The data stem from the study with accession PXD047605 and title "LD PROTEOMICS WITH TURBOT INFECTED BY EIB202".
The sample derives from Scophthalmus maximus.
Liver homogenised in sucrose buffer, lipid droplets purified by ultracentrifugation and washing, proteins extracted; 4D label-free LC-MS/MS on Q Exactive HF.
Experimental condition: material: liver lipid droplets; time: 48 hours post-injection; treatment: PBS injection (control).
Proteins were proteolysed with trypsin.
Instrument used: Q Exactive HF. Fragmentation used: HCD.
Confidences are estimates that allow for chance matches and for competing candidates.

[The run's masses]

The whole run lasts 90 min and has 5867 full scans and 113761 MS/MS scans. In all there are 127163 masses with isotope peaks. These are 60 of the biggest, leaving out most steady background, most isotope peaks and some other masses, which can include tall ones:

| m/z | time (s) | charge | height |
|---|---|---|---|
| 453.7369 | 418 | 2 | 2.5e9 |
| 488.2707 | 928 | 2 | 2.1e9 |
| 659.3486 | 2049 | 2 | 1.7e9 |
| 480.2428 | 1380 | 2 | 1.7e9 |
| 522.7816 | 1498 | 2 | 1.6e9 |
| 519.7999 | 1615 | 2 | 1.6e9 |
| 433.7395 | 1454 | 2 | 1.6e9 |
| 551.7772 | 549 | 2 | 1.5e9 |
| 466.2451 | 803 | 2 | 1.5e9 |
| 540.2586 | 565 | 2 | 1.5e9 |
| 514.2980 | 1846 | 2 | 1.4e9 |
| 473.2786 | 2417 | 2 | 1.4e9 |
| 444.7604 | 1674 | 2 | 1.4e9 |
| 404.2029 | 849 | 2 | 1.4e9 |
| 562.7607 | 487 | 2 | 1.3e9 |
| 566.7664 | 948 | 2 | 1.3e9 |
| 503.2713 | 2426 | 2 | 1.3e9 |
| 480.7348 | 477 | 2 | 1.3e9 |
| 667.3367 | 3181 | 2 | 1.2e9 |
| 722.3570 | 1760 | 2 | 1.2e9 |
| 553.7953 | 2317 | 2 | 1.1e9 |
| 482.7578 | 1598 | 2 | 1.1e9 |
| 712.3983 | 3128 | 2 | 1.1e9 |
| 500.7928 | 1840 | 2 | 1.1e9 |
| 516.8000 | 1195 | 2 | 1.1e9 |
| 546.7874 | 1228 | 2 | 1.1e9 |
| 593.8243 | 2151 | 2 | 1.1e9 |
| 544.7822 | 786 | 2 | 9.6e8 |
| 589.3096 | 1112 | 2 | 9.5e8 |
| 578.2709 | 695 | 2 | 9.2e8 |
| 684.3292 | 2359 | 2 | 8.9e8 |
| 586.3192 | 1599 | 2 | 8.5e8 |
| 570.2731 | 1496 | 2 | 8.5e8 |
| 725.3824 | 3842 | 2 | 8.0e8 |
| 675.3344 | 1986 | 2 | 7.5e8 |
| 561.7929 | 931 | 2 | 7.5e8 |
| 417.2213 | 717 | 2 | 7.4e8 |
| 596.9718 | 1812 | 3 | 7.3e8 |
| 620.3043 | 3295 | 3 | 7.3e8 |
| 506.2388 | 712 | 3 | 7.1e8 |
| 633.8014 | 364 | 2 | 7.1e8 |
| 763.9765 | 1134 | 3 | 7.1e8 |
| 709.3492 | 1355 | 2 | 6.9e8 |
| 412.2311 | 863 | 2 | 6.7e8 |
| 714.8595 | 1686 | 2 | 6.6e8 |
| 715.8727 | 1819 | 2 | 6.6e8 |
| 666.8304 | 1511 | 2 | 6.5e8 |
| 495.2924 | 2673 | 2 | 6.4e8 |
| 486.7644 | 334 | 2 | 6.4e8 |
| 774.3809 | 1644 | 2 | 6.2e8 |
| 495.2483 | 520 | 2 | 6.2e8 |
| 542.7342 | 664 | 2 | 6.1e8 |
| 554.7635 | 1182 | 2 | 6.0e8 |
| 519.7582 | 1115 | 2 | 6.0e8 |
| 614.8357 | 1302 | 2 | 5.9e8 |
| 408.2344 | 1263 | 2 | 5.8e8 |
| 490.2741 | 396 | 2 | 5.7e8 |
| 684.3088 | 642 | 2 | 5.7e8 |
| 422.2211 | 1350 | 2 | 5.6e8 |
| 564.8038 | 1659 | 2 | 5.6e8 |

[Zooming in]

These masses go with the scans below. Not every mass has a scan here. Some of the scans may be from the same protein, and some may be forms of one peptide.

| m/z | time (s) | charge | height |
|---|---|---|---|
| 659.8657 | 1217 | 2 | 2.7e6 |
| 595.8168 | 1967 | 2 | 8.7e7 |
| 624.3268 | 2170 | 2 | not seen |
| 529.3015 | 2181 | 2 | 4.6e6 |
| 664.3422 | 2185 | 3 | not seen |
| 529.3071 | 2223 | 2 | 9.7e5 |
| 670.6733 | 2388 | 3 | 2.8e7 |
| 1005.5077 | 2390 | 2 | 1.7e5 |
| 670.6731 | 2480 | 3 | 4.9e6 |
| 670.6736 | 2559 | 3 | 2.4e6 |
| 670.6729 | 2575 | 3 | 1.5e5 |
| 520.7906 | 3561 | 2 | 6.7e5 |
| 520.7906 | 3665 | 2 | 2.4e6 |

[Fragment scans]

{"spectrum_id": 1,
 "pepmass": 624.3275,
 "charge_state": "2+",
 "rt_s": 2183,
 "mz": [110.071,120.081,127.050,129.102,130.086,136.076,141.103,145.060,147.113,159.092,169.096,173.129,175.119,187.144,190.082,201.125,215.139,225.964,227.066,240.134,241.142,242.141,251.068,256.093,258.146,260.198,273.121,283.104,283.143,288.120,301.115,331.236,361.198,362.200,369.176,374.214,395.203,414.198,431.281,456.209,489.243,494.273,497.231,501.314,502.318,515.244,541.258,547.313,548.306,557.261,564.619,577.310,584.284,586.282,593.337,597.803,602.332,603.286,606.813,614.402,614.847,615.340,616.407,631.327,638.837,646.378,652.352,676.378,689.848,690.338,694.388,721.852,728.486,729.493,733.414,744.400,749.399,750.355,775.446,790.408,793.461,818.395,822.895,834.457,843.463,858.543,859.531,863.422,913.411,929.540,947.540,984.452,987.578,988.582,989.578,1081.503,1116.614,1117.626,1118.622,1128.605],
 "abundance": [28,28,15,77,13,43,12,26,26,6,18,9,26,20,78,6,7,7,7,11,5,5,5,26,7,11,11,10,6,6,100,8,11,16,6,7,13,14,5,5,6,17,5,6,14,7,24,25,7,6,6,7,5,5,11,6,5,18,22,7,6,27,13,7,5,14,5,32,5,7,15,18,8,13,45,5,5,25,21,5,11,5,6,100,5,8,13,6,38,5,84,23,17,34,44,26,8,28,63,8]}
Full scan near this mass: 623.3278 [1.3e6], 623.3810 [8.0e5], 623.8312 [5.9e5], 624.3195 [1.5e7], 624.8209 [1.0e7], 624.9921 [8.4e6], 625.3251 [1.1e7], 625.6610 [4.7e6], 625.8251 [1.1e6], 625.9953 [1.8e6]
Sequence: [Carbamidomethyl]-DQLTSVSEALK [moderate, 70%]
Protein: Putative C-type lectin domain family 10 member A-like (SMAX5B_004486, A0A2U9B070), if the peptide is right
Annotated peaks: y8 at 834.457, b2 at 301.115, y9 at 947.540, y1-H2O at 129.102, y7 at 733.414, y1 at 147.113, a1 at 145.060, y5 at 547.313, y6 at 646.378, b3 at 414.198, y1-NH3 at 130.086, y2 at 260.198, a2 at 273.121, b2-H2O at 283.104, y3 at 331.236, b4 at 515.244, int SEA at 288.120, y9-H2O at 929.540, b4-H2O at 497.231

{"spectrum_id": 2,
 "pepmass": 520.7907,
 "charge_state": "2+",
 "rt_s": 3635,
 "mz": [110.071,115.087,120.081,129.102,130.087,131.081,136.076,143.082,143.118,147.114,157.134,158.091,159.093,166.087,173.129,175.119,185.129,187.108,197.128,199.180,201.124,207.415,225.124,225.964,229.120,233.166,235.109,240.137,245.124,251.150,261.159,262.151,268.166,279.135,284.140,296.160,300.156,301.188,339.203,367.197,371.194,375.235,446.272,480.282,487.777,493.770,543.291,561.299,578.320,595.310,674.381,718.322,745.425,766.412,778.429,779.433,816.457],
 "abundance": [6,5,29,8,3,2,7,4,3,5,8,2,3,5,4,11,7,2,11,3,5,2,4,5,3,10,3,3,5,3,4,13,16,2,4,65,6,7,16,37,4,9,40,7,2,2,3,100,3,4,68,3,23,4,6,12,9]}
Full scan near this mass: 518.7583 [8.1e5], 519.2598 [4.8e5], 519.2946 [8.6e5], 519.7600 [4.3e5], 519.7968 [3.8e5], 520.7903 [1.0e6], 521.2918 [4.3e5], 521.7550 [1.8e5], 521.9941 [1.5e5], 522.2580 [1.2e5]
Sequence: [Gln->pyro-Glu]-QLAALDAISR [very high, 99%]
Protein: Putative C-type lectin domain family 10 member A-like (SMAX5B_004486, A0A2U9B070)
Annotated peaks: y5 at 561.299, y6 at 674.381, b3 at 296.160, y4 at 446.272, b4 at 367.197, y7 at 745.425, a4 at 339.203, a3 at 268.166, y2 at 262.151, b8 at 779.433, y1 at 175.119, a2 at 197.128, y3 at 375.235, y8 at 816.457, int LA-CO at 157.134, b5 at 480.282, int LA at 185.129, int ALD at 300.156, int IS at 201.124, int AA-CO at 115.087, y2-NH3 at 245.124, b2 at 225.124, int IS-CO at 173.129, int AA at 143.082, int AALD at 371.194, b6 at 595.310, int LD at 229.120, y5-H2O at 543.291, y1-NH3 at 158.091, b3-NH3 at 279.135

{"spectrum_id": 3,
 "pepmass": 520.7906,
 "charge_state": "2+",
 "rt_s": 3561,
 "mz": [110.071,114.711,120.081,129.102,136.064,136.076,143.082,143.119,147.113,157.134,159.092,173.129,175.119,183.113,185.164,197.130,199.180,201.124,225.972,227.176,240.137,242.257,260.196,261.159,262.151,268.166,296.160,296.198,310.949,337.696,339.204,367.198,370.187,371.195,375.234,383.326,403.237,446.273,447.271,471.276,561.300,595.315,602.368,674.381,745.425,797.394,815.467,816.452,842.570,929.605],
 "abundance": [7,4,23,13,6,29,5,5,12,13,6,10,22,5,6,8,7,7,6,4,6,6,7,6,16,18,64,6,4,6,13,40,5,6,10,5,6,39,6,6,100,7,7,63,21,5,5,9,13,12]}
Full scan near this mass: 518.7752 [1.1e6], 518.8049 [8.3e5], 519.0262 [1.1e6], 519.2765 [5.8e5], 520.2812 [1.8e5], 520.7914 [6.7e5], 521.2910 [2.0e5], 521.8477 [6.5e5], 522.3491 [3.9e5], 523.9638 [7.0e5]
The same precursor as scan 2. The peaks in common include that scan's y1, y2, y3, y4, y5, y6, y7 and y8.
Sequence: [Gln->pyro-Glu]-QLAALDAISR [very high, 99%]
Protein: Putative C-type lectin domain family 10 member A-like (SMAX5B_004486, A0A2U9B070)
Annotated peaks: y5 at 561.300, b3 at 296.160, y6 at 674.381, b4 at 367.198, y4 at 446.273, y1 at 175.119, y7 at 745.425, a3 at 268.166, y2 at 262.151, a4 at 339.204, y3 at 375.234, int IS-CO at 173.129, y8 at 816.452, a2 at 197.130, b6 at 595.315, int IS at 201.124, int AALD at 371.195, y6^2+ at 337.696, int IS-H2O at 183.113, int AA at 143.082

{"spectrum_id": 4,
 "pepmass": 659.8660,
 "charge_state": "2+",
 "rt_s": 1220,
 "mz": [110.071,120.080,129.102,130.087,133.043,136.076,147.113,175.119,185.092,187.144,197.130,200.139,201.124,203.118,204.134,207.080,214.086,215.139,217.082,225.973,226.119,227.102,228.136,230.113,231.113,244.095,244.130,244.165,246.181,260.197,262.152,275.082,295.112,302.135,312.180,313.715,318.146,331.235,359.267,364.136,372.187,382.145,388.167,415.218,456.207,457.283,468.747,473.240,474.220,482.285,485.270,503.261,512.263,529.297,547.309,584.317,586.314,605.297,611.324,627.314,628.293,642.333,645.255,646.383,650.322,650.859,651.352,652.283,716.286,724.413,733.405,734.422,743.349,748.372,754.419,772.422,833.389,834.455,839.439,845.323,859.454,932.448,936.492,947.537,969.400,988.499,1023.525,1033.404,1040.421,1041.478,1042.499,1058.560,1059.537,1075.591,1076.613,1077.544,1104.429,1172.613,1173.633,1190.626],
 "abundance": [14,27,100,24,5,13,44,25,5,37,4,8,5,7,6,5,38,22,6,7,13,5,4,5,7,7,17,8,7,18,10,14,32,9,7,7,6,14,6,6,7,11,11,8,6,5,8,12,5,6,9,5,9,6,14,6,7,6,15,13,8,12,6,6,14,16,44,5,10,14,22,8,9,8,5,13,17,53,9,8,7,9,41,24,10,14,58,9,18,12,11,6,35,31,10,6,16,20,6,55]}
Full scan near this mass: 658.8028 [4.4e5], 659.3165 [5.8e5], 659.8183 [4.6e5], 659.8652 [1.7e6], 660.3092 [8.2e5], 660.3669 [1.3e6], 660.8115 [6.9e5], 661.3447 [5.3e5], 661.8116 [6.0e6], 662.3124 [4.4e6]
Sequence: KDQLTSVSEALK [very high, 99%]
Protein: Putative C-type lectin domain family 10 member A-like (SMAX5B_004486, A0A2U9B070)
Annotated peaks: y1-H2O at 129.102, y11 at 1190.626, y8 at 834.455, parent-NH3^2+ at 651.352, y1 at 147.113, b10 at 1059.537, y10 at 1075.591, y9 at 947.537, y1-NH3 at 130.087, y7 at 733.405, b11 at 1172.613, y2 at 260.197, b2 at 244.130, parent-H2O^2+ at 650.859, y5 at 547.309, b9 at 988.499, y3 at 331.235, b7 at 772.422, b2-H2O at 226.119, b10-NH3 at 1042.499, b4 at 485.270, b8 at 859.454, b5 at 586.314, b3 at 372.187, y10-NH3 at 1058.560, y6 at 646.383, y5-H2O at 529.297, b7-H2O at 754.419, b2-NH3 at 227.102

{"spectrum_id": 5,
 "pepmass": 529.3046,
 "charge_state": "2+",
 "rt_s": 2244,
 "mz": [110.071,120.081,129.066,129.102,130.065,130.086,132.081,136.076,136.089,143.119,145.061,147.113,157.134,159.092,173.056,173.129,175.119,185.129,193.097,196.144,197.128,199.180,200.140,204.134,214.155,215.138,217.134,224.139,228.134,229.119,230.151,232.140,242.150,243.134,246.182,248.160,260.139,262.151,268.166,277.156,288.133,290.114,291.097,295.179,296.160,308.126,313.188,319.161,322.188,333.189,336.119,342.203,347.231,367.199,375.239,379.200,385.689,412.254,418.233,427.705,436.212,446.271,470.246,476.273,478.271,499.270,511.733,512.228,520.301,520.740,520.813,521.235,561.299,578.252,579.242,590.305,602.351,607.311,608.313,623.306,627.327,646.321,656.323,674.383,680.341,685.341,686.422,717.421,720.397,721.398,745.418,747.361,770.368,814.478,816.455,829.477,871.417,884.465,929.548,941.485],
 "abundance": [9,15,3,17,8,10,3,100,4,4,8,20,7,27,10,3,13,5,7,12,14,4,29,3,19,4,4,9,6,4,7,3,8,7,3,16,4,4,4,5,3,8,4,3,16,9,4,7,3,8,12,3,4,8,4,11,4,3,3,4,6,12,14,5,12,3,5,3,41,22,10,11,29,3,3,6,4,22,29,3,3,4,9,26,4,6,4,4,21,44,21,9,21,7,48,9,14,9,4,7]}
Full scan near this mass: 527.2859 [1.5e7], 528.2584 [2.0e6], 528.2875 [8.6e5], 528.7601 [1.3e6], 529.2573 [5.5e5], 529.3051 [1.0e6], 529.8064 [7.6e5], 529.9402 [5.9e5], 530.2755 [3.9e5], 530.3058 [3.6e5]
Against scan 2, the neutral mass is about 17.03 Da heavier. Recurring here: that scan's y1, y2, y3, y4, y5, y6, y7 and y8. Moved by the same mass: that scan's b2 to 242.150, b3 to 313.188.
Sequence: QLAALDAISR [very high, 99%]
Protein: Putative C-type lectin domain family 10 member A-like (SMAX5B_004486, A0A2U9B070)
Annotated peaks: y8 at 816.455, parent-H2O^2+ at 520.301, y5 at 561.299, y6 at 674.383, y7 at 745.418, a2 at 214.155, b3-NH3 at 296.160, y1 at 175.119, y4 at 446.271, b2-H2O at 224.139, b2 at 242.150, b4-NH3 at 367.199, b3 at 313.188, y3 at 375.239, y9 at 929.548, y2 at 262.151, b3-H2O at 295.179

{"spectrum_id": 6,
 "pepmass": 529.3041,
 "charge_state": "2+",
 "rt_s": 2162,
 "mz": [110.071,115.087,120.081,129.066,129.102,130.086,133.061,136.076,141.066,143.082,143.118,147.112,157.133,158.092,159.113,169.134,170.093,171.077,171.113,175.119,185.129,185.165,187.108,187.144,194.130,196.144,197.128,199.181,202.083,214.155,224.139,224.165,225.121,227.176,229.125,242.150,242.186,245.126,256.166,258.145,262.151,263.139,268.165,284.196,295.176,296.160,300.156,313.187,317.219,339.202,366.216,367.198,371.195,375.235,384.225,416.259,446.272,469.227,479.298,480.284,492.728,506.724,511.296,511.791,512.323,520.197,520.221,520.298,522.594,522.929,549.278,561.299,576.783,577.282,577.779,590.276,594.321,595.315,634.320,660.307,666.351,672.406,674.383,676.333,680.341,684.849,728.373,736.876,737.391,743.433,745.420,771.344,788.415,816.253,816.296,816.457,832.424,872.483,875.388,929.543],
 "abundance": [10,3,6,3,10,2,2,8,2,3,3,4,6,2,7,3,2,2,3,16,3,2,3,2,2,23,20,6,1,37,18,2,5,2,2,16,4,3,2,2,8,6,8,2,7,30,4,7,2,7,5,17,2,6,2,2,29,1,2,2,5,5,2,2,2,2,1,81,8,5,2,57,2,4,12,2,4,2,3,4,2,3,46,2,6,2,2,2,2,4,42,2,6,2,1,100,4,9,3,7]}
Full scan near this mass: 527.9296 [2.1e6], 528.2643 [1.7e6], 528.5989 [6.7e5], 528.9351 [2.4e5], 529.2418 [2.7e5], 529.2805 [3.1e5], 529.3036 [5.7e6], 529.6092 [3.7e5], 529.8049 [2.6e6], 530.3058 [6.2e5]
The same precursor as scan 5. Shared peaks include scan 5's y2, y3, y4, y5, y6, y7, y8 and y9.
Sequence: QLAALDAISR [very high, 99%]
Protein: Putative C-type lectin domain family 10 member A-like (SMAX5B_004486, A0A2U9B070)
Annotated peaks: y8 at 816.457, parent-H2O^2+ at 520.298, y5 at 561.299, y6 at 674.383, y7 at 745.420, a2 at 214.155, b3-NH3 at 296.160, y4 at 446.272, b2-H2O at 224.139, b4-NH3 at 367.198, b2 at 242.150, y1 at 175.119, y2 at 262.151, b3 at 313.187, b3-H2O at 295.176, y9 at 929.543, int LA-CO at 157.133, y3 at 375.235, b4-H2O at 366.216, b2-NH3 at 225.121, int ALD at 300.156, b6-H2O at 594.321, int LA at 185.129, int AA at 143.082, int AA-CO at 115.087, y2-NH3 at 245.126, y1-NH3 at 158.092, int AALD at 371.195, b5-NH3 at 480.284, b4 at 384.225, b7-NH3 at 666.351, b5-H2O at 479.298, int LAA at 256.166

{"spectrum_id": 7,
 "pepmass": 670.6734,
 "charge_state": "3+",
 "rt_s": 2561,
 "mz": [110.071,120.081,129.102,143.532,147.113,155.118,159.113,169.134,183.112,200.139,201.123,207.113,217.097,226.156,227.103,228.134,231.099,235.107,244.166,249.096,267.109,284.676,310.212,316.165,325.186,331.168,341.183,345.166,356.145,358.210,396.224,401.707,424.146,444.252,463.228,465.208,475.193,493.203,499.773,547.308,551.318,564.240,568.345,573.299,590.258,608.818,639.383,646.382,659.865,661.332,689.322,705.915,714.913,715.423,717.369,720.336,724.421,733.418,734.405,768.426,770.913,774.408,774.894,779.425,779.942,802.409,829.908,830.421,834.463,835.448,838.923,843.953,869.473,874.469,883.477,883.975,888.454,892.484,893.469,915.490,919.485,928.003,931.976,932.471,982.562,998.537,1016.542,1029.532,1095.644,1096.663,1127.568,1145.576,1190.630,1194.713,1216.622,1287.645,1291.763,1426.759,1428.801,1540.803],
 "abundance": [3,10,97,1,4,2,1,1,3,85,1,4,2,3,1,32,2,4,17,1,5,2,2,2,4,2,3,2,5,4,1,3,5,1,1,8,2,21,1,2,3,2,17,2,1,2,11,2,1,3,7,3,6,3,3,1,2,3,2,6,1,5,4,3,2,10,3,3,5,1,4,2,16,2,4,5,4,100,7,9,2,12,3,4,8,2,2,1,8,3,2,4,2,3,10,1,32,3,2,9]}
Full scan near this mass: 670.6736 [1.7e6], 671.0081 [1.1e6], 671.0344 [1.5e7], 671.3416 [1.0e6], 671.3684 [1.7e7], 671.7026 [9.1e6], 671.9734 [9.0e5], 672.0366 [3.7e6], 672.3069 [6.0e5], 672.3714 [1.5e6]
Relative to scan 4, this peptide measures about 691.28 Da heavier. The peaks in common include scan 4's y1, y5, y6, y7, y8 and y11.
Sequence: FSVENN[Deamidated]KDQLTSVSEALK [moderate, 65%]; or FSVEN[Deamidated]NKDQLTSVSEALK [very low, 25%]
Protein: Putative C-type lectin domain family 10 member A-like (SMAX5B_004486, A0A2U9B070)
Annotated peaks for the first candidate: y1-H2O at 129.102, immonium F at 120.081, y14^2+ at 774.408, y8 at 834.463, y1 at 147.113, b2 at 235.107, a2 at 207.113, y15^2+ at 838.923, y17^2+ isotope at 932.471, y16^2+ at 888.454, y7 at 733.418, y17^2+ at 931.976, y15-NH3^2+ at 830.421, y13^2+ at 717.369, y15-H2O^2+ at 829.908, y5 at 547.308, y6 at 646.382, b3-H2O at 316.165, y11 at 1190.630, b2-H2O at 217.097, y12^2+ at 659.865

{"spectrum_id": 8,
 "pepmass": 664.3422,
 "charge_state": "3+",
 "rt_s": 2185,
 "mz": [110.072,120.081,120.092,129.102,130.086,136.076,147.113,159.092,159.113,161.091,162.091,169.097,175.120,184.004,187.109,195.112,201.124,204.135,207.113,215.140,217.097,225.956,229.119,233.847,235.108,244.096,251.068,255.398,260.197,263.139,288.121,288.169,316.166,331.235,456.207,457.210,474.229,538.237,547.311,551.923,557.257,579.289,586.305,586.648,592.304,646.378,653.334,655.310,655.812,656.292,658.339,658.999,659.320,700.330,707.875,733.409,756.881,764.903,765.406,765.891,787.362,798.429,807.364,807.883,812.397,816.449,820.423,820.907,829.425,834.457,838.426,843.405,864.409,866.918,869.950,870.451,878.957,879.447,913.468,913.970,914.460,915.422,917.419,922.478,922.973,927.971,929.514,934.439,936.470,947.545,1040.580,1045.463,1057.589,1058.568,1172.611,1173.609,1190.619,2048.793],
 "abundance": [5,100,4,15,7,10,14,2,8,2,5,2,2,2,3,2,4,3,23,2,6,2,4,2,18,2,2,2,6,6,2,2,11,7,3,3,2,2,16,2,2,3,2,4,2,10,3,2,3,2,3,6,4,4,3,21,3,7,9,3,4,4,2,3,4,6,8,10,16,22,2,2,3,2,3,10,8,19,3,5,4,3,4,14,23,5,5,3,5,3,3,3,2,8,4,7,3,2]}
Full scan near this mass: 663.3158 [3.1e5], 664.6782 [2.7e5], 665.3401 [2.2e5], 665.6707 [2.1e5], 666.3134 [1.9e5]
Sequence: no reliable match

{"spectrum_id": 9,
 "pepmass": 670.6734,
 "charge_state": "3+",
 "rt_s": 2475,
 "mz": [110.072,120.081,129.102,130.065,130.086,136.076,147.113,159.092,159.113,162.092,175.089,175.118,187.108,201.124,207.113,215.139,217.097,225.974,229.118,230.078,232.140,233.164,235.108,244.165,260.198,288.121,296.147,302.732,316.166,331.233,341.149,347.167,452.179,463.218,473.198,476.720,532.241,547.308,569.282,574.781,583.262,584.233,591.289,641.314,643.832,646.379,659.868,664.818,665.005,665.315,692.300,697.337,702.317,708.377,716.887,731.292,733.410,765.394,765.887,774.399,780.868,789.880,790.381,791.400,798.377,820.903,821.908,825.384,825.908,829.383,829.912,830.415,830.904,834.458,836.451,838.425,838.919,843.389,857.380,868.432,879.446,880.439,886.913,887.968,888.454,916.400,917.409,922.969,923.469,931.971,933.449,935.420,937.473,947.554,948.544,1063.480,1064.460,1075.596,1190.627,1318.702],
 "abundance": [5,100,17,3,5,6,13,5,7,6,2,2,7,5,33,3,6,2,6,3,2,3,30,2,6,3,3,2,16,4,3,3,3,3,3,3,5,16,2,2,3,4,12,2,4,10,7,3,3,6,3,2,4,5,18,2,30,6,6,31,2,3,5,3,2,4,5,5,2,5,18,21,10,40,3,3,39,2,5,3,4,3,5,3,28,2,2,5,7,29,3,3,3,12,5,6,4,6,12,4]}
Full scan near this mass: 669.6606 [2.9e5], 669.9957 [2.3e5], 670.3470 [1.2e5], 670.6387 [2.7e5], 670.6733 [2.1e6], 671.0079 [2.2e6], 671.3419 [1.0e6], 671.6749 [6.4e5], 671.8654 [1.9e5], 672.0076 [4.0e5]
Relative to scan 4, this peptide measures about 691.28 Da heavier. Recurring here: that scan's y3, y5, y6, y7, y8, y9, y10 and y11. Shifted by that mass: scan 4's b2 to 935.420 (b8 here), b3 to 1063.480 (b9 here).
Sequence: FSVEN[Deamidated]NKDQLTSVSEALK [high, 90%]; or FSVENN[Deamidated]KDQLTSVSEALK [very low, 10%]
Protein: Putative C-type lectin domain family 10 member A-like (SMAX5B_004486, A0A2U9B070)
Annotated peaks for the first candidate: immonium F at 120.081, y8 at 834.458, y15^2+ at 838.919, a2 at 207.113, y14^2+ at 774.399, y7 at 733.410, b2 at 235.108, y17^2+ at 931.971, y16^2+ at 888.454, y15-NH3^2+ at 830.415, y15-H2O^2+ at 829.912, y13^2+ at 716.887, y1-H2O at 129.102, y5 at 547.308, b3-H2O at 316.166, y1 at 147.113, y9 at 947.554, y11 at 1190.627, y6 at 646.379, int SV at 187.108, y17-NH3^2+ at 923.469, int SV-CO at 159.113, y12^2+ at 659.868, b2-H2O at 217.097, b9 at 1063.480, int VE at 229.118, y14-NH3^2+ at 765.887, y2 at 260.198, y14-H2O^2+ at 765.394, y10 at 1075.596, int VE-CO at 201.124, y13-NH3^2+ at 708.377, y1-NH3 at 130.086, b9^2+ at 532.241, y17-H2O^2+ at 922.969, y16-H2O^2+ at 879.446, y3 at 331.233, y12 at 1318.702, b6 at 692.300, int SEA at 288.121, parent-NH3^3+ at 665.005, b8 at 935.420, int LT at 215.139, int N[Deamidated]NKD at 473.198, int N[Deamidated]N at 230.078, b4 at 463.218, b8-H2O at 917.409

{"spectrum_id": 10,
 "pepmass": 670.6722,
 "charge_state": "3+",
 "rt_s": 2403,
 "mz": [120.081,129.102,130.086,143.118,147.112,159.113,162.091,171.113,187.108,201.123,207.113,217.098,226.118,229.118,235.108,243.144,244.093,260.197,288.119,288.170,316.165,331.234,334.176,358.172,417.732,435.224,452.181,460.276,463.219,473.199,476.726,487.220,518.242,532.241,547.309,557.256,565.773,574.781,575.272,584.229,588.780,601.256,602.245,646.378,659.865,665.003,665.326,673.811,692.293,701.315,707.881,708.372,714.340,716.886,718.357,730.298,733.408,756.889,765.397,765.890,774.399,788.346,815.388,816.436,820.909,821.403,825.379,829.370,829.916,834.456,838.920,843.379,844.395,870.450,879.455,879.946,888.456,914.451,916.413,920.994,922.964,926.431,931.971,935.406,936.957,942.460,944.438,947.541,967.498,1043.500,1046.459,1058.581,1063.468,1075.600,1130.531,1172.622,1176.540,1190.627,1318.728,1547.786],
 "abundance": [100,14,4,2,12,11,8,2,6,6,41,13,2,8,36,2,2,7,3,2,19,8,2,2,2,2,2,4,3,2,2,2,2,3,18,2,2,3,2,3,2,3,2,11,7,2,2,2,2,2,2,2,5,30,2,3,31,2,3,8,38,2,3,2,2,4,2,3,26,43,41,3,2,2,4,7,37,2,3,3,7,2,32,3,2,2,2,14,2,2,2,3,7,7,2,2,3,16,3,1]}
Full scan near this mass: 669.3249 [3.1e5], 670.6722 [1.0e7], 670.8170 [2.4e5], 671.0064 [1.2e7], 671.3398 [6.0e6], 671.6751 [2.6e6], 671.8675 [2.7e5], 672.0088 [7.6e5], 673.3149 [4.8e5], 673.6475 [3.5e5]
The same precursor as scan 9. Recurring here: scan 9's y11, y12, y12^2+, y13^2+, y14^2+, y15^2+, y16^2+ and y17^2+.
Sequence: FSVEN[Deamidated]NKDQLTSVSEALK [high, 90%]; or FSVENN[Deamidated]KDQLTSVSEALK [very low, 5%]
Protein: Putative C-type lectin domain family 10 member A-like (SMAX5B_004486, A0A2U9B070)
Annotated peaks for the first candidate: immonium F at 120.081, y8 at 834.456, y15^2+ at 838.920, a2 at 207.113, y14^2+ at 774.399, y16^2+ at 888.456, b2 at 235.108, y17^2+ at 931.971, y7 at 733.408, y13^2+ at 716.886, y15-H2O^2+ at 829.916, b3-H2O at 316.165, y5 at 547.309, y11 at 1190.627, y9 at 947.541, y1-H2O at 129.102, b2-H2O at 217.098, y1 at 147.112, y6 at 646.378, int SV-CO at 159.113, y3 at 331.234, int VE at 229.118, y14-NH3^2+ at 765.890, y10 at 1075.600, y2 at 260.197, y16-NH3^2+ at 879.946, y17-H2O^2+ at 922.964, b9 at 1063.468, y12^2+ at 659.865, int SV at 187.108, int VE-CO at 201.123, y16-H2O^2+ at 879.455, y1-NH3 at 130.086, y4 at 460.276, y14-H2O^2+ at 765.397, y10-NH3 at 1058.581, int SEA at 288.119, b4 at 463.219, y12 at 1318.728, b9^2+ at 532.241, b8 at 935.406, y13-NH3^2+ at 708.372, parent-NH3^3+ at 665.003, y8^2+ at 417.732, y13-H2O^2+ at 707.881, a4 at 435.224, int DQ at 244.093, int N[Deamidated]NKD at 473.199, b3 at 334.176, b12-H2O^2+ at 673.811, int N[Deamidated]NK at 358.172, y11-H2O at 1172.622, int NK at 243.144, b10^2+ at 588.780, b6 at 692.293, y14 at 1547.786

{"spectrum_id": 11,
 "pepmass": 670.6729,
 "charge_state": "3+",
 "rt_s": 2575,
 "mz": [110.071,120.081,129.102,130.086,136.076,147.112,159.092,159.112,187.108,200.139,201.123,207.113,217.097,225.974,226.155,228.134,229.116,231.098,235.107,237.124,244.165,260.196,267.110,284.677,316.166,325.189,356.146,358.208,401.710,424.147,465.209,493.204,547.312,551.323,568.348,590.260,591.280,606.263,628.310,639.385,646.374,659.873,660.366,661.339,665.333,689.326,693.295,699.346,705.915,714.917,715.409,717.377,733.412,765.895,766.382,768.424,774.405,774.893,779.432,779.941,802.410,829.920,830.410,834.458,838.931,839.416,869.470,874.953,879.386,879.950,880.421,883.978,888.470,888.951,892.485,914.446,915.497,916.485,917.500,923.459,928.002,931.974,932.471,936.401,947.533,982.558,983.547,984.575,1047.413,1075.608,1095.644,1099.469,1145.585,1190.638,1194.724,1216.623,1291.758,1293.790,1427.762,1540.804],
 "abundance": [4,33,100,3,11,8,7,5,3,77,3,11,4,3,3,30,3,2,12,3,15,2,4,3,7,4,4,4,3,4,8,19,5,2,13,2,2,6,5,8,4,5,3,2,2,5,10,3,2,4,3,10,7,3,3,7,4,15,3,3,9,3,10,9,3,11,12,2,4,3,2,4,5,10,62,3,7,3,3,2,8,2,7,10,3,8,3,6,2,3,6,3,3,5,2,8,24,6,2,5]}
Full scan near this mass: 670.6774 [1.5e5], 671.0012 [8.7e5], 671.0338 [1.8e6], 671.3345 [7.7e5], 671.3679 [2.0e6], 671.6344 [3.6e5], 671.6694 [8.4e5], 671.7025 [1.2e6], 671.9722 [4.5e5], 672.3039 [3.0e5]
The same precursor as scan 9, but 2 min later. A modification may sit on another residue here, which would move the fragments between the two sites. Shared peaks include that scan's y9, y10, y11, y12^2+, y14^2+, y15^2+, y16^2+ and y17^2+.
Sequence: FSVENN[Deamidated]KDQLTSVSEALK [high, 85%]; or FSVEN[Deamidated]NKDQLTSVSEALK [very low, 10%]
Protein: Putative C-type lectin domain family 10 member A-like (SMAX5B_004486, A0A2U9B070)
Annotated peaks for the first candidate: y1-H2O at 129.102, immonium F at 120.081, b2 at 235.107, a2 at 207.113, y15-NH3^2+ at 830.410, y13^2+ at 717.377, y8 at 834.458, y1 at 147.112, y7 at 733.412, b3-H2O at 316.166, y12^2+ at 659.873, y16^2+ at 888.470, y5 at 547.312, y11 at 1190.638, y14^2+ at 774.405, y7-H2O^2+ at 358.208, b2-H2O at 217.097, y6 at 646.374, y14-NH3^2+ at 765.895, y7-H2O at 715.409, y9 at 947.533, y15-H2O^2+ at 829.920, y1-NH3 at 130.086, y15^2+ at 838.931, y16-NH3^2+ at 879.950, y10 at 1075.608, y2 at 260.196, y17^2+ at 931.974, b17-H2O^2+ at 923.459

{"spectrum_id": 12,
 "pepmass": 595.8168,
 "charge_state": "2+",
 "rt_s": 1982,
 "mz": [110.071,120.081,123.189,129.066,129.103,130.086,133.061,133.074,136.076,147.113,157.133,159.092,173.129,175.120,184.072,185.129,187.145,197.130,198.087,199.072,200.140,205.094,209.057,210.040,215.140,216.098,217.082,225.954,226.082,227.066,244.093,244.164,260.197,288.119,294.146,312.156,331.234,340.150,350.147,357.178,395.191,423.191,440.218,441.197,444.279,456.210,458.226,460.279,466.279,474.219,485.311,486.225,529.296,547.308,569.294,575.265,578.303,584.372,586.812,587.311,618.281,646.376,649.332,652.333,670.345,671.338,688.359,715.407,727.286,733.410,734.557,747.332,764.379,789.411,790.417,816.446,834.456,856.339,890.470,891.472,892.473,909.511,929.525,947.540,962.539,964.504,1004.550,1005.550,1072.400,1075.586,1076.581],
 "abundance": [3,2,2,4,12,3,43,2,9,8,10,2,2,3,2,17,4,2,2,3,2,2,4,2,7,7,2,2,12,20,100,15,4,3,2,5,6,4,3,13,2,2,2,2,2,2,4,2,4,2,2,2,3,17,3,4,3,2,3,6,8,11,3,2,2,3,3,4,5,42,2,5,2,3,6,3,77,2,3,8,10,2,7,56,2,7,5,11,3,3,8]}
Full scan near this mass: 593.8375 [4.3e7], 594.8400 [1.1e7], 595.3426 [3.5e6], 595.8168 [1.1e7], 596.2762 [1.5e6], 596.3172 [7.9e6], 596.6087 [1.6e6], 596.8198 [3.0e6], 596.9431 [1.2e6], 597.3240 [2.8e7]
Relative to scan 4, the neutral mass is about 128.10 Da lighter. The peaks in common include that scan's y1, y2, y3, y5, y6, y7, y8 and y9. Moved by the same mass: that scan's b3 to 244.093 (b2 here), b4 to 357.178 (b3 here), b5 to 458.226 (b4 here).
Sequence: DQLTSVSEALK [very high, 99%]
Protein: Putative C-type lectin domain family 10 member A-like (SMAX5B_004486, A0A2U9B070)
Annotated peaks: b2 at 244.093, y8 at 834.456, y9 at 947.540, y7 at 733.410, b2-NH3 at 227.066, int AL at 185.129, y5 at 547.308, b3 at 357.178, y1-H2O at 129.103, b2-H2O at 226.082, y6 at 646.376, int AL-CO at 157.133, y1 at 147.113, a2 at 216.098, y9-H2O at 929.525, int LT at 215.140, y3 at 331.234, int LT-CO at 187.145, b4 at 458.226, b3-NH3 at 340.150, y2 at 260.197, y8-H2O at 816.446, parent-H2O^2+ at 586.812, int SE-H2O at 199.072, y1-NH3 at 130.086, y5-H2O at 529.296, int SEA at 288.119, int SE at 217.082, int LT-H2O at 197.130, y4 at 460.279, b4-H2O at 440.218, b4-NH3 at 441.197

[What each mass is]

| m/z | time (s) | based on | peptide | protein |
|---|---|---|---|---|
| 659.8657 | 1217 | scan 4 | KDQLTSVSEALK | Putative C-type lectin domain family 10 member A-like (A0A2U9B070) |
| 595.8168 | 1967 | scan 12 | DQLTSVSEALK | Putative C-type lectin domain family 10 member A-like (A0A2U9B070) |
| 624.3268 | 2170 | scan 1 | [Carbamidomethyl]-DQLTSVSEALK (uncertain) | Putative C-type lectin domain family 10 member A-like (A0A2U9B070), if the peptide is right |
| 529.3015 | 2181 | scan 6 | QLAALDAISR | Putative C-type lectin domain family 10 member A-like (A0A2U9B070) |
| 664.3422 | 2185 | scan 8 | unknown | - |
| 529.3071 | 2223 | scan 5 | QLAALDAISR | Putative C-type lectin domain family 10 member A-like (A0A2U9B070) |
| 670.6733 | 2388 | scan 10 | FSVEN[Deamidated]NKDQLTSVSEALK (site uncertain) | Putative C-type lectin domain family 10 member A-like (A0A2U9B070) |
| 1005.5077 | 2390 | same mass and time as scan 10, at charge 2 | FSVEN[Deamidated]NKDQLTSVSEALK (site uncertain) | Putative C-type lectin domain family 10 member A-like (A0A2U9B070) |
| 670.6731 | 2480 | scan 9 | FSVEN[Deamidated]NKDQLTSVSEALK (site uncertain) | Putative C-type lectin domain family 10 member A-like (A0A2U9B070) |
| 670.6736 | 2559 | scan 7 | FSVENN[Deamidated]KDQLTSVSEALK (site uncertain) | Putative C-type lectin domain family 10 member A-like (A0A2U9B070) |
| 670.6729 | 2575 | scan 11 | FSVENN[Deamidated]KDQLTSVSEALK (site uncertain) | Putative C-type lectin domain family 10 member A-like (A0A2U9B070) |
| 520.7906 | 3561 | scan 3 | [Gln->pyro-Glu]-QLAALDAISR | Putative C-type lectin domain family 10 member A-like (A0A2U9B070) |
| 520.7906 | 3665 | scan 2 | [Gln->pyro-Glu]-QLAALDAISR | Putative C-type lectin domain family 10 member A-like (A0A2U9B070) |

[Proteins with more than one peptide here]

- Scans 2, 3, 4, 5, 6, 7, 9, 10, 11 and 12: 4 peptides of Putative C-type lectin domain family 10 member A-like (SMAX5B_004486, A0A2U9B070). These scans cover residues 250-277 of its 432 residues. Scan 1 may belong here too.